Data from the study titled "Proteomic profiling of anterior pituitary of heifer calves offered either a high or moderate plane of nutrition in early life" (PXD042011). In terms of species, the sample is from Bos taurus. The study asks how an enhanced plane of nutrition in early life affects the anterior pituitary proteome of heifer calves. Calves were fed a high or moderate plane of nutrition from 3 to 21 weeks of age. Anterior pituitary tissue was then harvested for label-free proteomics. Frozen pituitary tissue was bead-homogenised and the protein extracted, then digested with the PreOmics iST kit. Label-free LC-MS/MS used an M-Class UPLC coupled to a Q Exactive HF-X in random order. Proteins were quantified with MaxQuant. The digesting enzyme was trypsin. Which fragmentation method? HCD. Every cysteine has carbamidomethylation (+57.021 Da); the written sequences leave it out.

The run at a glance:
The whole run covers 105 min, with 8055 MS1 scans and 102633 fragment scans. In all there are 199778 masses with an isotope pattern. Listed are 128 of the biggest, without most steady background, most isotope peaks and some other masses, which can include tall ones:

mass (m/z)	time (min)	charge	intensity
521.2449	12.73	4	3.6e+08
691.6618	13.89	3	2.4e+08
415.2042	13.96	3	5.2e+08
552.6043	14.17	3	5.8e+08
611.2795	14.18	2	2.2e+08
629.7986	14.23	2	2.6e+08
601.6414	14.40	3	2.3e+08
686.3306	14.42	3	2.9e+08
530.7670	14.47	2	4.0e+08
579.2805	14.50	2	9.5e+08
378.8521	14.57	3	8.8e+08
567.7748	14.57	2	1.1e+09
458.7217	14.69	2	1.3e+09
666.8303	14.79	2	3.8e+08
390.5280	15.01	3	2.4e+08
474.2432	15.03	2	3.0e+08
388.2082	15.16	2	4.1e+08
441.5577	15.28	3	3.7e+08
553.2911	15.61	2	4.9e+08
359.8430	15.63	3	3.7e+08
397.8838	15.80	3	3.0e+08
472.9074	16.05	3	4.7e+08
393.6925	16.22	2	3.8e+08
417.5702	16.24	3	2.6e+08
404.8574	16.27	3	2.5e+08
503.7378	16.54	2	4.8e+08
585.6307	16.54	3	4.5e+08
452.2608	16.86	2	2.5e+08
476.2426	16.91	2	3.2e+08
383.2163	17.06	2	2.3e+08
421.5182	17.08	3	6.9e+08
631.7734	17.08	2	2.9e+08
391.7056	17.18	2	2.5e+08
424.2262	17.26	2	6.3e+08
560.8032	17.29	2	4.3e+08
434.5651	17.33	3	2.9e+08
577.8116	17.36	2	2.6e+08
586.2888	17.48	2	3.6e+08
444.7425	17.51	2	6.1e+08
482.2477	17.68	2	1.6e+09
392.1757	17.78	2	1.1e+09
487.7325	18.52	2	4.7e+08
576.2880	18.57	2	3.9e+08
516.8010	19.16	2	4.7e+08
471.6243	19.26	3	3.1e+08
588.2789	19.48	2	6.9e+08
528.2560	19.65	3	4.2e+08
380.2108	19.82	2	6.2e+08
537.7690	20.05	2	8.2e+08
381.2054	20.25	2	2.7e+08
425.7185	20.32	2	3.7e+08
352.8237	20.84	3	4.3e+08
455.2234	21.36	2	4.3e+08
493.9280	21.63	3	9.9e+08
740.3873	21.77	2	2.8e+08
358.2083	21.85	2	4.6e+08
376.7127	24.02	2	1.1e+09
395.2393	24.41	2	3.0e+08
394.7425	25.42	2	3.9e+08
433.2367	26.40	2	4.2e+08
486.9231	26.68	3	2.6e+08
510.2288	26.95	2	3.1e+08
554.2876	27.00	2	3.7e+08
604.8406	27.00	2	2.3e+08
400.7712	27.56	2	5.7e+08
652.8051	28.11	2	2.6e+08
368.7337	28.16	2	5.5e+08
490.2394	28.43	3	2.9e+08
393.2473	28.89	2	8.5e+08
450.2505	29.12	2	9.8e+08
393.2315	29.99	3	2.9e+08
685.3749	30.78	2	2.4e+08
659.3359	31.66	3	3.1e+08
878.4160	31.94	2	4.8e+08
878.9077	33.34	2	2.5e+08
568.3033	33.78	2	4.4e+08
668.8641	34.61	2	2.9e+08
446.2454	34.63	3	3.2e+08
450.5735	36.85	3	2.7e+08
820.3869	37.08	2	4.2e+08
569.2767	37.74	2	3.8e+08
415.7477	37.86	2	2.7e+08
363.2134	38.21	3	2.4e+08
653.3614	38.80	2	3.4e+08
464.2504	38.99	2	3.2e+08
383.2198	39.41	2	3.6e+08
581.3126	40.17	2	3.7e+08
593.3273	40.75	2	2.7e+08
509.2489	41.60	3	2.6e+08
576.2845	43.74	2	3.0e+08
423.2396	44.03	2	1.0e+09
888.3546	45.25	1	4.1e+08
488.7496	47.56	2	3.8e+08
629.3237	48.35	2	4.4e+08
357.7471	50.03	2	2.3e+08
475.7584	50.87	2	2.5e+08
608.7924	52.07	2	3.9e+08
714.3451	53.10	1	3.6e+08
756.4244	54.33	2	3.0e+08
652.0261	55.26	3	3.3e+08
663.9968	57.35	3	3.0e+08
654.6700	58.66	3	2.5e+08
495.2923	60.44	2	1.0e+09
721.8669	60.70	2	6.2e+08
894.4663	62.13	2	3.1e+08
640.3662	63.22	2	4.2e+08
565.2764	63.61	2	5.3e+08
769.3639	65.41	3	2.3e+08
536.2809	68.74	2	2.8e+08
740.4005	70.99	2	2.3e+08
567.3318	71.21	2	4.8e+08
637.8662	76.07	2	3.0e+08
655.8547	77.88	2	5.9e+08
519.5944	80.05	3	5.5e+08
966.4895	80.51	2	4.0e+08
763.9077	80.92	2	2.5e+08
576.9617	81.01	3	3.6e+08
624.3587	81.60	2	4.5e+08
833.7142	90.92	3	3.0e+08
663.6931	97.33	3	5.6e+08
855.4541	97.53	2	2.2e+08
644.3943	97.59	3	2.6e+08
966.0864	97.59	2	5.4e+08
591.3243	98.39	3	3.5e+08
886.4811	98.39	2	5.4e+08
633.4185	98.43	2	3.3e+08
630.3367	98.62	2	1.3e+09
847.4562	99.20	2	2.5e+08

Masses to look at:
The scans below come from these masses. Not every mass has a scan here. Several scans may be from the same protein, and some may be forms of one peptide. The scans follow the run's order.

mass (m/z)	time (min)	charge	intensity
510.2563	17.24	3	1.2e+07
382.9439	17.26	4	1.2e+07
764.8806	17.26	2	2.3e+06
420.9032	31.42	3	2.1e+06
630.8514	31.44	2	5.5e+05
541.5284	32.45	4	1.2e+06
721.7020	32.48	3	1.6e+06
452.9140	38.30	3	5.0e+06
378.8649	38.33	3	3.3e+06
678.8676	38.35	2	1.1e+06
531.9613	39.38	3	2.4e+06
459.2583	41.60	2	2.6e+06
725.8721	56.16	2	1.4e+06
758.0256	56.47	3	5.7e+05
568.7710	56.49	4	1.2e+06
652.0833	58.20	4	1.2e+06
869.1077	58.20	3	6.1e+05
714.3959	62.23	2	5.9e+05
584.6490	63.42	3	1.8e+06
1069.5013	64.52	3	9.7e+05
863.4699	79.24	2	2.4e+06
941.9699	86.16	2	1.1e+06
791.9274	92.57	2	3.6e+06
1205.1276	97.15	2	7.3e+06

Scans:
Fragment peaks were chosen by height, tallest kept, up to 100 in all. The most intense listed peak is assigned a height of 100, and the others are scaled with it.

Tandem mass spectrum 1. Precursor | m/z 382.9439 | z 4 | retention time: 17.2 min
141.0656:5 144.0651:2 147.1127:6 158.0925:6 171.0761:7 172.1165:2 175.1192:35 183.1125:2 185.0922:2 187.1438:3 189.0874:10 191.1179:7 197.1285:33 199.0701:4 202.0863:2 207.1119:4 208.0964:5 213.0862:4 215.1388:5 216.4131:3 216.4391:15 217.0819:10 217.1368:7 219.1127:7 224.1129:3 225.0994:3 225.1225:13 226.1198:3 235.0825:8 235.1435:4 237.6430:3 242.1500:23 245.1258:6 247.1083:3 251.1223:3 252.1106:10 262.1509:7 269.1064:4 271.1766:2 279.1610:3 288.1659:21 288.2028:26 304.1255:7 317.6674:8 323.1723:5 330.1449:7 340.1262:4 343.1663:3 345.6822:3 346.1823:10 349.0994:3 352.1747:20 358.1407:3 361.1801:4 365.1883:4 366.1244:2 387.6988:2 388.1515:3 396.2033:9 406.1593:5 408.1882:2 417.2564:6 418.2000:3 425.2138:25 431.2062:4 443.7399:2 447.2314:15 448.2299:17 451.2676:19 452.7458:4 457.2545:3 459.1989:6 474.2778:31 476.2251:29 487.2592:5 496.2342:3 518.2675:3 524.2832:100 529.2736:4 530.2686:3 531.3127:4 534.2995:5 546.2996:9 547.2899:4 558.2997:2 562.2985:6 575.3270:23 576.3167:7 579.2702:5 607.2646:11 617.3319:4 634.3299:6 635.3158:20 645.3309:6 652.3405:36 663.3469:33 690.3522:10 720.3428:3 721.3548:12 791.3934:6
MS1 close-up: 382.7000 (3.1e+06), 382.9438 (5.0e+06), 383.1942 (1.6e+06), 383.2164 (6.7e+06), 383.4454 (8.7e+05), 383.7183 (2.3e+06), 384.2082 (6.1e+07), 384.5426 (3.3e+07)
Peaks accounted for:
m/z 147.1127: y1
m/z 417.2564: y3
m/z 474.2778: y4
m/z 237.6430: y4(2+)
m/z 575.3270: y5
m/z 288.1659: y5(2+)
m/z 690.3522: y6
m/z 345.6822: y6(2+)
m/z 791.3934: y7
m/z 396.2033: y7(2+)
m/z 452.7458: y8(2+)
m/z 518.2675: y9(2+)
m/z 457.2545: y4-NH3
m/z 558.2997: y5-NH3
m/z 279.1610: y5-H2O(2+)
m/z 443.7399: y8-H2O(2+)
m/z 225.1225: b2-H2O
m/z 476.2251: b4-H2O
m/z 607.2646: b5-H2O
m/z 720.3428: b6-H2O
m/z 215.1388: a2
m/z 496.2342: internal-LNHM
Matches:
  ELNHMLTDTGNRK: 0.99
Protein: Protein S100-A16 (S100A16, Q0VCM0)

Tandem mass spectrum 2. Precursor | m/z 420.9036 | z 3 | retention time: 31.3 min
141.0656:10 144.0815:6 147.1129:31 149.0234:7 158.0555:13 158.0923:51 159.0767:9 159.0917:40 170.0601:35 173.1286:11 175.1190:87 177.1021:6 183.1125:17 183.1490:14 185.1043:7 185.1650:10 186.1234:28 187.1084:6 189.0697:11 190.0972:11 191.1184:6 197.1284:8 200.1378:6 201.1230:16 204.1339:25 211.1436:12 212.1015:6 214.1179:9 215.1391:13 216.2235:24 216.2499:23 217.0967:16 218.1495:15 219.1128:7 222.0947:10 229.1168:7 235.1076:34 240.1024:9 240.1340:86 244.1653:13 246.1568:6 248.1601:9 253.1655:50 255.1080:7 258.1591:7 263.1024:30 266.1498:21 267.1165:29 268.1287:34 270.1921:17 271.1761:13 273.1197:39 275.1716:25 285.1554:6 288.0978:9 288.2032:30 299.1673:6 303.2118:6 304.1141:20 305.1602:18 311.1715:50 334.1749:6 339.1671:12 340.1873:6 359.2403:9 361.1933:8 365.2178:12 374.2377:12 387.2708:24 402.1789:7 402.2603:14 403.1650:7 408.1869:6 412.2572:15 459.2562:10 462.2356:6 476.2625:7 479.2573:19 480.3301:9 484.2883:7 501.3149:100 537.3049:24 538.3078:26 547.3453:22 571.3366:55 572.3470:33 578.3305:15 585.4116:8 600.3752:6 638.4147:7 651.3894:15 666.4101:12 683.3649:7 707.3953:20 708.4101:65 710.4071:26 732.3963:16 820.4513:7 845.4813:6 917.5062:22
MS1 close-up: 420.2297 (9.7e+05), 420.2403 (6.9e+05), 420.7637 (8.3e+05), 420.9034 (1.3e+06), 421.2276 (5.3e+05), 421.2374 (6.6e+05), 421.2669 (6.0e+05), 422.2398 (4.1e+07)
Peaks accounted for:
m/z 147.1129: y1
m/z 218.1495: y2
m/z 365.2178: y3
m/z 183.1125: y3(2+)
m/z 479.2573: y4
m/z 240.1340: y4(2+)
m/z 578.3305: y5
m/z 820.4513: y7
m/z 917.5062: y8
m/z 459.2562: y8(2+)
m/z 159.0767: b2
m/z 683.3649: b7
m/z 200.1378: y2-H2O
m/z 201.1230: y2-NH3
m/z 462.2356: y4-NH3
m/z 141.0656: b2-H2O
m/z 537.3049: b6-NH3
Matches:
  GTGKPLEVNFAK: 0.99
Protein: Laminin subunit alpha-2 (LAMA2, F1MMT2)

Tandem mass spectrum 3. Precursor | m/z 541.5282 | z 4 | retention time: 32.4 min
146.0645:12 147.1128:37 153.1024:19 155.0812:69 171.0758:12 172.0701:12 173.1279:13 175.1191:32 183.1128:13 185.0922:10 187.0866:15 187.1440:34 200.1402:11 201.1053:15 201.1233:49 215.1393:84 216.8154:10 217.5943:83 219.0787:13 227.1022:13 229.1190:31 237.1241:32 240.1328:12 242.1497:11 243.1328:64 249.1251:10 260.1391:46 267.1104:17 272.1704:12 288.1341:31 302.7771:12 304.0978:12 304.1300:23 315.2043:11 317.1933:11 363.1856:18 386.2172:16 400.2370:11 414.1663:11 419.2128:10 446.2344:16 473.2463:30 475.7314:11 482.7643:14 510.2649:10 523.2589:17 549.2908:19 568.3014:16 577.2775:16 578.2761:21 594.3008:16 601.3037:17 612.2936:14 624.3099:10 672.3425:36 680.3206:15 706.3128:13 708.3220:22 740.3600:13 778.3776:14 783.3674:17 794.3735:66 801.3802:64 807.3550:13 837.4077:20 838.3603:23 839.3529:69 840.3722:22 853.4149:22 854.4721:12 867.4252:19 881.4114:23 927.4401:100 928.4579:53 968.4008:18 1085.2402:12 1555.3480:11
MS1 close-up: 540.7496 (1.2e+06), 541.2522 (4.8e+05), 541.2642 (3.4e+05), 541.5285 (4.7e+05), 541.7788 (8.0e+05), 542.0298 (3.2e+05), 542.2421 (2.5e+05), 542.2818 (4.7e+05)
Peaks accounted for:
m/z 175.1191: y1
m/z 386.2172: y3
m/z 473.2463: y4
m/z 237.1241: y4(2+)
m/z 601.3037: y5
m/z 672.3425: y6
m/z 801.3802: y7
m/z 482.7643: b8(2+)
m/z 568.3014: b10(2+)
m/z 783.3674: y7-H2O
m/z 260.1391: b4-NH3(2+)
m/z 837.4077: b15-NH3(2+)
Matches:
  HRIELTVDGNQVEAQSPNR: 0.90
Protein: Laminin subunit alpha-2 (LAMA2, F1MMT2)

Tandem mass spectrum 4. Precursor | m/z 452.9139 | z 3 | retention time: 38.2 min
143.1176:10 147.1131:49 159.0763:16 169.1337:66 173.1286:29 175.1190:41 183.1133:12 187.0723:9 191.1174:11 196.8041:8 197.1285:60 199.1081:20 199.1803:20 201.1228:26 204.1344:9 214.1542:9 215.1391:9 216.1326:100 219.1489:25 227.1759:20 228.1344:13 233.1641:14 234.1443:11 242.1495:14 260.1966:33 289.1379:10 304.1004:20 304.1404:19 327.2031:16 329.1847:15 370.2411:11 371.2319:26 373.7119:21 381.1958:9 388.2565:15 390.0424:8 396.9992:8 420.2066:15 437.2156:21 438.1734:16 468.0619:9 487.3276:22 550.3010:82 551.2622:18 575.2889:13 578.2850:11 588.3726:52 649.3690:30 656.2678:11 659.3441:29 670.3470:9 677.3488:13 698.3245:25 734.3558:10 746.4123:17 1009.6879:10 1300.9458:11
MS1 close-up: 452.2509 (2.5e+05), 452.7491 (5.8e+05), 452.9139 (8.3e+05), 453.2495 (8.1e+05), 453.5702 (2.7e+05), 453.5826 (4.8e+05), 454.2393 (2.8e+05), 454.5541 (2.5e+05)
Peaks accounted for:
m/z 147.1131: y1
m/z 260.1966: y2
m/z 388.2565: y3
m/z 487.3276: y4
m/z 588.3726: y5
m/z 228.1344: b2
m/z 551.2622: b5
m/z 698.3245: b6
m/z 371.2319: y3-NH3
m/z 329.1847: internal-TVQ
m/z 438.1734: internal-NHAD
Matches:
  INHADFATVQLK: 0.99
Protein: Laminin subunit alpha-2 (LAMA2, F1MMT2)

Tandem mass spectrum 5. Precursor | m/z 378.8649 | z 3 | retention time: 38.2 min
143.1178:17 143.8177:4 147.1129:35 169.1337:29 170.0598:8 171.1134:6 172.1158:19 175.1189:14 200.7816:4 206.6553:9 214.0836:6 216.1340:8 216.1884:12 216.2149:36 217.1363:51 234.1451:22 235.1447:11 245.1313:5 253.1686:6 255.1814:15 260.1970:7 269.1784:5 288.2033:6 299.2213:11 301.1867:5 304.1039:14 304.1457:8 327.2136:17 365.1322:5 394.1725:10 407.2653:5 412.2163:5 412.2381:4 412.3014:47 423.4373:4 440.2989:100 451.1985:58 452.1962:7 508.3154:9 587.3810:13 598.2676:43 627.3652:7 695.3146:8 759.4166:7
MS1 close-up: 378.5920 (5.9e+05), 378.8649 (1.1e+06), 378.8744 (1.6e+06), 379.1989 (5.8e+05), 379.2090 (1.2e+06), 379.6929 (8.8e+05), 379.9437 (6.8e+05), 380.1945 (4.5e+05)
Peaks accounted for:
m/z 147.1129: y1
m/z 260.1970: y2
m/z 407.2653: y3
m/z 508.3154: y4
m/z 759.4166: y6
m/z 245.1313: b2
m/z 627.3652: y5-H2O
m/z 217.1363: a2
Matches:
  MLMNHTFIK: 0.99
Protein: Dual specificity mitogen-activated protein kinase kinase 2 (MAP2K2, Q17QH2)

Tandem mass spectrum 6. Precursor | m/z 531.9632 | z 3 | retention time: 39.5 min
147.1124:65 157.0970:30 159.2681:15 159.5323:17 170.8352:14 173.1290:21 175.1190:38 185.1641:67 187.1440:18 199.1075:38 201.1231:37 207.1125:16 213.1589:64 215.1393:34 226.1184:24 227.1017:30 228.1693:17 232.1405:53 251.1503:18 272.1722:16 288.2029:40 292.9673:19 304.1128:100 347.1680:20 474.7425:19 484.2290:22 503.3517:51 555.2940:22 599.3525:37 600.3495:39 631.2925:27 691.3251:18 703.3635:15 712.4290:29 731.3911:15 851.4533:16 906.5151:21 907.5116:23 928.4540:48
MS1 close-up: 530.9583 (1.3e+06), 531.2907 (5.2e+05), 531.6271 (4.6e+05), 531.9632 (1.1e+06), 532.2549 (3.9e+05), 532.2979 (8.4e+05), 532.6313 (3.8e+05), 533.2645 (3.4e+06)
Peaks accounted for:
m/z 175.1190: y1
m/z 232.1405: y2
m/z 347.1680: y3
m/z 484.2290: y4
m/z 631.2925: y5
m/z 928.4540: y8
m/z 213.1589: b2
m/z 185.1641: a2
Matches:
  IVVKPEPSLFHDGR: 0.99
Protein: Laminin subunit alpha-2 (LAMA2, F1MMT2)

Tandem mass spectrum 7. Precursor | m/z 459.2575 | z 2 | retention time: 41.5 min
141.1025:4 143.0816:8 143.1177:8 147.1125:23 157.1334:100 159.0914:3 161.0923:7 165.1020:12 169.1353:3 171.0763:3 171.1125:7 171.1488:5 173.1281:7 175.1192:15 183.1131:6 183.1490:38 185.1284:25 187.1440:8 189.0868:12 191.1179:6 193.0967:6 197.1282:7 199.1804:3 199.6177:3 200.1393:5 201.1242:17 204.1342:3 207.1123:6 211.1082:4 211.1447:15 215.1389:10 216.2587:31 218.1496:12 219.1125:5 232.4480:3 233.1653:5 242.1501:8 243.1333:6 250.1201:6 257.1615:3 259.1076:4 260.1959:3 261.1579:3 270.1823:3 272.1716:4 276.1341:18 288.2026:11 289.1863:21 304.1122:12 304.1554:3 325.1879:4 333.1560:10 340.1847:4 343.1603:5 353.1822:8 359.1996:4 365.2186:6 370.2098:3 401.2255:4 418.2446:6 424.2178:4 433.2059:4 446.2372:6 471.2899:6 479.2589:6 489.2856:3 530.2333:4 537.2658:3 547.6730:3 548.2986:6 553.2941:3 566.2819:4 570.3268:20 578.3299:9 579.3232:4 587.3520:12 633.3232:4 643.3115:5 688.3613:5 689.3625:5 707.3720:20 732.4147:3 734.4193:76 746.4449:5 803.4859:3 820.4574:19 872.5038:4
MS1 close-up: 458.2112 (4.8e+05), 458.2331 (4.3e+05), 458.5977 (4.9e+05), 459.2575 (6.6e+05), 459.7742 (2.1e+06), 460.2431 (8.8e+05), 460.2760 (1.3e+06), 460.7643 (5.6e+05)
Relative to scan 2, this peptide measures about 343.19 Da lighter. Recurring here: that scan's y1, y2, y3, y4, y5 and y7. Moved by the same mass: that scan's b7 to 340.1847 (b3 here).
Peaks accounted for:
m/z 147.1125: y1
m/z 218.1496: y2
m/z 365.2186: y3
m/z 479.2589: y4
m/z 578.3299: y5
m/z 707.3720: y6
m/z 820.4574: y7
m/z 211.1447: b2
m/z 340.1847: b3
m/z 553.2941: b5
m/z 200.1393: y2-H2O
m/z 201.1242: y2-NH3
m/z 689.3625: y6-H2O
m/z 183.1490: a2
m/z 333.1560: internal-NFA
m/z 343.1603: internal-EVN
Matches:
  PLEVNFAK: 0.99
Protein: Laminin subunit alpha-2 (LAMA2, F1MMT2)

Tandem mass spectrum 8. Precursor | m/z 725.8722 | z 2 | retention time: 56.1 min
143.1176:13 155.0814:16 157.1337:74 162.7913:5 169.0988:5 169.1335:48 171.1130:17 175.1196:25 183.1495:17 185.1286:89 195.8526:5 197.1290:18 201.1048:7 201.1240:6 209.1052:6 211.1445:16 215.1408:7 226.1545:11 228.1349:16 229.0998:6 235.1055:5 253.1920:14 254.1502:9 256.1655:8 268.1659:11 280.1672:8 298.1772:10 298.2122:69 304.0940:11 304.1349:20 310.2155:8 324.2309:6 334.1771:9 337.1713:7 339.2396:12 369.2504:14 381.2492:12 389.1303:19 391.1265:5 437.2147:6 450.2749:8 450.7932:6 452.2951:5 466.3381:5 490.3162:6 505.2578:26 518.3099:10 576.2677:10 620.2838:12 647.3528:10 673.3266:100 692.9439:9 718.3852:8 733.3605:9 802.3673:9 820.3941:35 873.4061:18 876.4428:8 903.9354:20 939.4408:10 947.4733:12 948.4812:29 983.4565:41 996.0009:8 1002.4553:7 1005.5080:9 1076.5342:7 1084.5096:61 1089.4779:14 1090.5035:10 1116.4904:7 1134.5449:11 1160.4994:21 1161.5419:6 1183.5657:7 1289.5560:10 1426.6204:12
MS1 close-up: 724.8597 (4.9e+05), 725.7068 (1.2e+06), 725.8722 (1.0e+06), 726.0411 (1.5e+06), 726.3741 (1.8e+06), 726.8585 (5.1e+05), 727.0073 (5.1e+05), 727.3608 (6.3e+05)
Peaks accounted for:
m/z 175.1196: y1
m/z 505.2578: y4
m/z 620.2838: y5
m/z 733.3605: y6
m/z 820.3941: y7
m/z 983.4565: y8
m/z 1084.5096: y9
m/z 1183.5657: y10
m/z 171.1130: b2
m/z 268.1659: b3
m/z 718.3852: b7
m/z 450.2749: b5-H2O
m/z 143.1176: a2
m/z 254.1502: internal-GPV
m/z 280.1672: internal-PVT-H2O
m/z 298.1772: internal-PVT
Matches:
  IGPVTYSIDGCIR: 0.99
Protein: Laminin subunit alpha-2 (LAMA2, F1MMT2)
Apparently also in the isolation window: ALLAPLVAHEASEAEPGSQER, charge 3, m/z 725.71; its peaks: b2 185.1286, b3 298.2122, b4 369.2504, y6 673.3266, y7 802.3673, y8 873.4061, y9 1002.4553, y10 1089.4779, y12 1289.5560, y13 1426.6204

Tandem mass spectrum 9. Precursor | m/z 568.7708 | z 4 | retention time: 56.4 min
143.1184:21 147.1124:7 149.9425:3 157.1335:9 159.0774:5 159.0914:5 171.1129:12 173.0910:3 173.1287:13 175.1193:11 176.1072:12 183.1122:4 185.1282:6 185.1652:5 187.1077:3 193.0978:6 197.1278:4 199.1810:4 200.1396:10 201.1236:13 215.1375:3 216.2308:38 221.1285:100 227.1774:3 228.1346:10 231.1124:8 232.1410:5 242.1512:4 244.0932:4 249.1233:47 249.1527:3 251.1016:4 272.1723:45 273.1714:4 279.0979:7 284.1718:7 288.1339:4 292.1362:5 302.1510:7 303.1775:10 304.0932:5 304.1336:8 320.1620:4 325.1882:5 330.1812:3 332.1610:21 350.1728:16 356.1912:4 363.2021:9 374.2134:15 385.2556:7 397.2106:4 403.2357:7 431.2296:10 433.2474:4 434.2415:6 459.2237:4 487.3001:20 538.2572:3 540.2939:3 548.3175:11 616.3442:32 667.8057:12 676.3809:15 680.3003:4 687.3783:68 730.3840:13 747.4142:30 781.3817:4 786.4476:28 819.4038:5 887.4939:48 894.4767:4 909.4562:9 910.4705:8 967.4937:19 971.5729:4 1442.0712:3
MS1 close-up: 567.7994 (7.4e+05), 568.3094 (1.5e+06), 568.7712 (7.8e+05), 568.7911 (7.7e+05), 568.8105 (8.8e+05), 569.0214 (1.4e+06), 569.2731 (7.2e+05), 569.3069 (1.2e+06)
Peaks accounted for:
m/z 147.1124: y1
m/z 284.1718: y2
m/z 667.8057: y11(2+)
m/z 781.3817: y14(2+)
m/z 249.1233: b2
m/z 320.1620: b3
m/z 433.2474: b4
m/z 231.1124: b2-H2O
m/z 302.1510: b3-H2O
m/z 221.1285: a2
m/z 228.1346: internal-AGV
m/z 244.0932: internal-DAG
m/z 325.1882: internal-AGVP
m/z 159.0914: imm(W)
Matches:
  FTAIYDAGVPGHLCDGQWHK: 0.90
Protein: Laminin subunit alpha-2 (LAMA2, F1MMT2)
Apparently also in the isolation window: TFTVAELAAGR, charge 2, m/z 568.31; its peaks: y1 175.1193, y2 232.1410, y3 303.1775, b3 350.1728, y4 374.2134, y5 487.3001, y6 616.3442, y7 687.3783, y8 786.4476, y9 887.4939

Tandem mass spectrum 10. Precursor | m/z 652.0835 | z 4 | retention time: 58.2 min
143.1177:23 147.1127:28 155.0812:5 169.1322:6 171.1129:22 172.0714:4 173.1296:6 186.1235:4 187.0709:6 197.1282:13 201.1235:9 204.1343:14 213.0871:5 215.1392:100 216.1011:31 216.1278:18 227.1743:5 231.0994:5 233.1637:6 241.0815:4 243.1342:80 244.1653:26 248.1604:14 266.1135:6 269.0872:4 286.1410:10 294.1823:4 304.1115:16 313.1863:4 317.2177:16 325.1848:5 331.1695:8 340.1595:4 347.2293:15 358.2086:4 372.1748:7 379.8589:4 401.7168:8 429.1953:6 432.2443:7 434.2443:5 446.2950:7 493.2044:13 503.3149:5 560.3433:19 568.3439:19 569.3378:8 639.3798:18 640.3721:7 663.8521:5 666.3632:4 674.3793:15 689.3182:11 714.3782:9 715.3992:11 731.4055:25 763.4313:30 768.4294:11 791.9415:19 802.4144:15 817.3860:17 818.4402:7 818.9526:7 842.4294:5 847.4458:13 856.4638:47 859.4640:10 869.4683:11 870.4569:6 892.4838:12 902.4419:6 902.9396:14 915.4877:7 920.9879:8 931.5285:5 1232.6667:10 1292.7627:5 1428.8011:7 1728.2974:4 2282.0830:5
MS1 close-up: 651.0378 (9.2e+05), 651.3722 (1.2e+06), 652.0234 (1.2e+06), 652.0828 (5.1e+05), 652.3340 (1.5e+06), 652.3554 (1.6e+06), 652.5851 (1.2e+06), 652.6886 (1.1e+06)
Peaks accounted for:
m/z 147.1127: y1
m/z 248.1604: y2
m/z 347.2293: y3
m/z 446.2950: y4
m/z 503.3149: y5
m/z 560.3433: y6
m/z 674.3793: y7
m/z 731.4055: y8
m/z 401.7168: y9(2+)
m/z 859.4640: y10
m/z 286.1410: b3
m/z 817.3860: b14(2+)
m/z 902.4419: b16(2+)
m/z 215.1392: y4-NH3(2+)
m/z 714.3782: y8-NH3
m/z 842.4294: y10-NH3
m/z 313.1863: internal-GGVV
Matches:
  VGELKDDDFERISELGAGNGGVVTK: 0.99
Protein: Dual specificity mitogen-activated protein kinase kinase 2 (MAP2K2, Q17QH2)
Apparently also in the isolation window: LEEGPPVTTVLTREDGLK, charge 3, m/z 652.02; its peaks: b2 243.1342, y3 317.2177, b3 372.1748, b4 429.1953, y4 432.2443, y7 818.4402, y13 1428.8011

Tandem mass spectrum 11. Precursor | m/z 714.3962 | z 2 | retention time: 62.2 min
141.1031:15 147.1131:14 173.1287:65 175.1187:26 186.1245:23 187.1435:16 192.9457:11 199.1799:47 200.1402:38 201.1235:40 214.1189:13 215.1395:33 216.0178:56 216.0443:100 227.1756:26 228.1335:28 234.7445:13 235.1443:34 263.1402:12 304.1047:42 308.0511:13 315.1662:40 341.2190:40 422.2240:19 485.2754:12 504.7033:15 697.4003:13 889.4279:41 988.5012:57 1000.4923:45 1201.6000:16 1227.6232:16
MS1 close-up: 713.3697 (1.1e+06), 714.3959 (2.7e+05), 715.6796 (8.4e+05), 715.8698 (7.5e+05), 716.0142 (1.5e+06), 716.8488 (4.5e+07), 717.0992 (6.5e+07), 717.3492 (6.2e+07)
Peaks accounted for:
m/z 175.1187: y1
m/z 889.4279: y8
m/z 988.5012: y9
m/z 1201.6000: y11
m/z 227.1756: b2
m/z 341.2190: b3
m/z 199.1799: a2
Matches:
  LLNVVESELQAGR: 0.90
Protein: T-box transcription factor 19 (TBX19, A0A3Q1LPX1)

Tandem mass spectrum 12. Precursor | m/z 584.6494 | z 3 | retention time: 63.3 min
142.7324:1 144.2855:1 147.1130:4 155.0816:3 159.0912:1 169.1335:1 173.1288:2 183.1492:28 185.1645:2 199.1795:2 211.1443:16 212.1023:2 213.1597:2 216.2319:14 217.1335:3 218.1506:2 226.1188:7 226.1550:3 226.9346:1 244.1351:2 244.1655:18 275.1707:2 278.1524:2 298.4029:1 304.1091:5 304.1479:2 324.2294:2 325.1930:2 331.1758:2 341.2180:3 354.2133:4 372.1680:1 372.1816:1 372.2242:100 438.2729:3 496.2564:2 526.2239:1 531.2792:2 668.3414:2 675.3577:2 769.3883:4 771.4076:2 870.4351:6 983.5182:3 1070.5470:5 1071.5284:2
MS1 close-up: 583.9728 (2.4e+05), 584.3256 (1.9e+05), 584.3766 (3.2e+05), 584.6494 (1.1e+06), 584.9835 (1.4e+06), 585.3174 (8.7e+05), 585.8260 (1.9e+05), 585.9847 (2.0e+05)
Peaks accounted for:
m/z 147.1130: y1
m/z 244.1655: y2
m/z 531.2792: y5
m/z 668.3414: y6
m/z 769.3883: y7
m/z 870.4351: y8
m/z 983.5182: y9
m/z 1070.5470: y10
m/z 771.4076: y15(2+)
m/z 211.1443: b2
m/z 324.2294: b3
m/z 438.2729: b5
m/z 226.1550: y2-H2O
m/z 183.1492: a2
m/z 212.1023: internal-GGP
m/z 341.2180: internal-LLGG
Matches:
  PLLGGPFSLTTHTGEPK: 0.99
Protein: Protein SCO1 homolog, mitochondrial (SCO1, A1A4J8)

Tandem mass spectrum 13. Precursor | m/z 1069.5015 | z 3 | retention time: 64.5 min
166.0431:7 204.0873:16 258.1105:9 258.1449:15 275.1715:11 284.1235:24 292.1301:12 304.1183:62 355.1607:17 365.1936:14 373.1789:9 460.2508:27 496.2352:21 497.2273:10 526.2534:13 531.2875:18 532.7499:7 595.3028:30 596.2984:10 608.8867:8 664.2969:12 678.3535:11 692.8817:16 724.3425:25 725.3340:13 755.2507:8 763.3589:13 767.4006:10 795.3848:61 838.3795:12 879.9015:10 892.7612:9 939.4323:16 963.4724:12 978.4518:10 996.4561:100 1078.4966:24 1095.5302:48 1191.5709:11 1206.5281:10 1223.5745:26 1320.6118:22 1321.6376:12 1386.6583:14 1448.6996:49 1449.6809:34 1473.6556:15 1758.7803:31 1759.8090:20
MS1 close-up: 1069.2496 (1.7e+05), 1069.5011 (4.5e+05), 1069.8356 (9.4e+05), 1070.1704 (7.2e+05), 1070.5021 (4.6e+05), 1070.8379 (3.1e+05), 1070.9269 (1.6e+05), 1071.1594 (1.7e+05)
Peaks accounted for:
m/z 275.1715: y2
m/z 460.2508: y4
m/z 531.2875: y5
m/z 678.3535: y6
m/z 838.3795: y7
m/z 939.4323: y8
m/z 996.4561: y9
m/z 1095.5302: y10
m/z 1223.5745: y11
m/z 1386.6583: y12
m/z 1473.6556: y13
m/z 1758.7803: y16
m/z 879.9015: y16(2+)
m/z 365.1936: b3
m/z 496.2352: b4
m/z 595.3028: b5
m/z 724.3425: b6
m/z 795.3848: b7
m/z 963.4724: b9
m/z 1078.4966: b10
m/z 1191.5709: b11
m/z 596.2984: b11(2+)
m/z 1320.6118: b12
m/z 1448.6996: b13
m/z 258.1449: y2-NH3
m/z 978.4518: y9-H2O
m/z 258.1105: internal-EQ
m/z 284.1235: internal-PAD
m/z 292.1301: internal-YQ
m/z 355.1607: internal-EQP
m/z 526.2534: internal-PADLE
m/z 664.2969: internal-PTSSYQ
Matches:
  NLHMVEAPADLEQPTSSYQVGTCFANAQK: 0.99
Protein: Laminin subunit alpha-2 (LAMA2, F1MMT2)

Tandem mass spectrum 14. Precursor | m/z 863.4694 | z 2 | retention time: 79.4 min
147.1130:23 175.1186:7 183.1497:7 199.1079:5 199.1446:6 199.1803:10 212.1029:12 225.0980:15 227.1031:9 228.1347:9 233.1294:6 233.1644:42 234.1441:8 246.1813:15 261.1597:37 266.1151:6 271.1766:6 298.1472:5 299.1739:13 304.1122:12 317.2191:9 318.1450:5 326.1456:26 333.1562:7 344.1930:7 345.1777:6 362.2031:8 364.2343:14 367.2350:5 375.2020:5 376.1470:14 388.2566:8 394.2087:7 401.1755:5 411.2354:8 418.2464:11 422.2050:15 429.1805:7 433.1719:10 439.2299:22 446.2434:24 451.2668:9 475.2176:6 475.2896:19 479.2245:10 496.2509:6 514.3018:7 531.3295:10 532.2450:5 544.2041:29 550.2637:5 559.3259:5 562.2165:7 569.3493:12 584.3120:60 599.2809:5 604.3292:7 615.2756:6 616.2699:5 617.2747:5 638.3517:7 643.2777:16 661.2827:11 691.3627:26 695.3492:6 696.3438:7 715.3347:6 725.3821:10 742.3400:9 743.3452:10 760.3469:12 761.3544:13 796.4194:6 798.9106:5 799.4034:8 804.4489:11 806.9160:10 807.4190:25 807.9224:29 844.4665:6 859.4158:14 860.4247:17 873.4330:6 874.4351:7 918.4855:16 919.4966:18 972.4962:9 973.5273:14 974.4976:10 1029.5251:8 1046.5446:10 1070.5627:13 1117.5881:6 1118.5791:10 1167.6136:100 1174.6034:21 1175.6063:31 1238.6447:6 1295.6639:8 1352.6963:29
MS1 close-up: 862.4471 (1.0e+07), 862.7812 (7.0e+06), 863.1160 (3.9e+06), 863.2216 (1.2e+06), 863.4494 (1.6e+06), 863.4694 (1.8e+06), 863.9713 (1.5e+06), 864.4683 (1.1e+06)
Peaks accounted for:
m/z 175.1186: y1
m/z 569.3493: y5
m/z 844.4665: y7
m/z 973.5273: y8
m/z 1070.5627: y9
m/z 1167.6136: y10
m/z 584.3120: y10(2+)
m/z 1238.6447: y11
m/z 1295.6639: y12
m/z 1352.6963: y13
m/z 806.9160: y15(2+)
m/z 261.1597: b2
m/z 559.3259: b6
m/z 1029.5251: b10
m/z 271.1766: y2-NH3
m/z 233.1644: a2
m/z 531.3295: a6
m/z 228.1347: internal-IGG
m/z 299.1739: internal-IGGA
m/z 375.2020: internal-FIGG
m/z 599.2809: internal-PPEFQ
Matches:
  LFIGGAPPEFQPSPLR: 0.99
Protein: Laminin subunit alpha-2 (LAMA2, F1MMT2)

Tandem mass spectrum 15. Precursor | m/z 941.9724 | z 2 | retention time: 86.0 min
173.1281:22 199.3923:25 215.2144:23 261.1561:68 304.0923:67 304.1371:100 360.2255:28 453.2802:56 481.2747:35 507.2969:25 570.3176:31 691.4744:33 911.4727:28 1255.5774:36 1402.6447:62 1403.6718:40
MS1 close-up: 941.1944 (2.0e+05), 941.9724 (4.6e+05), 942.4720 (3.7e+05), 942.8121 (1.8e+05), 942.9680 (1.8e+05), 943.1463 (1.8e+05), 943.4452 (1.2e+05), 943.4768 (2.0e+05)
Peaks accounted for:
m/z 261.1561: y2
m/z 360.2255: y3
m/z 507.2969: y4
m/z 911.4727: y7
m/z 1255.5774: y10
m/z 1402.6447: y11
m/z 481.2747: b5
m/z 453.2802: a5
Matches:
  LPNGVFTQDFQEFVNK: 0.90
Protein: Dual specificity mitogen-activated protein kinase kinase 2 (MAP2K2, Q17QH2)

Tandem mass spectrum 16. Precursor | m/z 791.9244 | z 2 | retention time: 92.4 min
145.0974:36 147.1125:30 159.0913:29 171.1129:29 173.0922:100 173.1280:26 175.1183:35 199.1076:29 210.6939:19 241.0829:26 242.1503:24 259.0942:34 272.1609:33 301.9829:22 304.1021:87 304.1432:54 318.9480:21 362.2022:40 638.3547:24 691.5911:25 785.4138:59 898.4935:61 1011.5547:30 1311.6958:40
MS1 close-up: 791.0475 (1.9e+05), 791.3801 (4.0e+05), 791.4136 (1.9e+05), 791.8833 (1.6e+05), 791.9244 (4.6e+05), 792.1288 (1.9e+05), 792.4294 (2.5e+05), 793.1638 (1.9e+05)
Peaks accounted for:
m/z 147.1125: y1
m/z 362.2022: y4
m/z 638.3547: y6
m/z 785.4138: y7
m/z 898.4935: y8
m/z 1311.6958: y12
m/z 173.0922: b2
m/z 272.1609: b3
m/z 145.0974: a2
m/z 171.1129: internal-AV
m/z 242.1503: internal-AVA
Matches:
  TAVADNLLFYLGSAK: 0.99
Protein: Laminin subunit alpha-2 (LAMA2, F1MMT2)

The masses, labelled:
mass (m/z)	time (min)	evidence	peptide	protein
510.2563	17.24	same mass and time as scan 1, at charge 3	ELNHMLTDTGNRK	S100A16
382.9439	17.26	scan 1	ELNHMLTDTGNRK	S100A16
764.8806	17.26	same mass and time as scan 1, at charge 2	ELNHMLTDTGNRK	S100A16
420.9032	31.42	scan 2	GTGKPLEVNFAK	LAMA2
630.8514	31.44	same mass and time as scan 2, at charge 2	GTGKPLEVNFAK	LAMA2
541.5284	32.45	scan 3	HRIELTVDGNQVEAQSPNR	LAMA2
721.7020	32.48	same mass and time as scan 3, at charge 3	HRIELTVDGNQVEAQSPNR	LAMA2
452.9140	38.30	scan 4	INHADFATVQLK	LAMA2
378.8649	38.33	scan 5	MLMNHTFIK	MAP2K2
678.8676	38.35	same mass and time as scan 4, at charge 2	INHADFATVQLK	LAMA2
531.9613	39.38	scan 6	IVVKPEPSLFHDGR	LAMA2
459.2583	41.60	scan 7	PLEVNFAK	LAMA2
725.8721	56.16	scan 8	IGPVTYSIDGCIR	LAMA2
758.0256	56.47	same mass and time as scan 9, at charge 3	FTAIYDAGVPGHLCDGQWHK	LAMA2
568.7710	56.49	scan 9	FTAIYDAGVPGHLCDGQWHK	LAMA2
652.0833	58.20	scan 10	VGELKDDDFERISELGAGNGGVVTK	MAP2K2
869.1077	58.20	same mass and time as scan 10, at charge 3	VGELKDDDFERISELGAGNGGVVTK	MAP2K2
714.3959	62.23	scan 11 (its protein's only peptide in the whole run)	LLNVVESELQAGR	TBX19 (rests on one peptide)
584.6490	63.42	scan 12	PLLGGPFSLTTHTGEPK	SCO1
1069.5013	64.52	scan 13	NLHMVEAPADLEQPTSSYQVGTCFANAQK	LAMA2
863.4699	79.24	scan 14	LFIGGAPPEFQPSPLR	LAMA2
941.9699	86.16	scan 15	LPNGVFTQDFQEFVNK	MAP2K2
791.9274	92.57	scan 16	TAVADNLLFYLGSAK	LAMA2
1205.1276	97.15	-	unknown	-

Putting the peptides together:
- Scans 2, 3, 4, 6, 7, 8, 9, 13, 14 and 16: 10 peptides of Laminin subunit alpha-2 (LAMA2, F1MMT2). These scans cover residues 2180-2194, 2609-2622, 2660-2675, 2808-2819, 2899-2940, 3008-3027, 3035-3053 and 3096-3107 of its 3122 residues.
- Scans 5, 10 and 15: 3 peptides of Dual specificity mitogen-activated protein kinase kinase 2 (MAP2K2, Q17QH2). These scans cover residues 64-88, 333-348 and 362-370 of its 400 residues.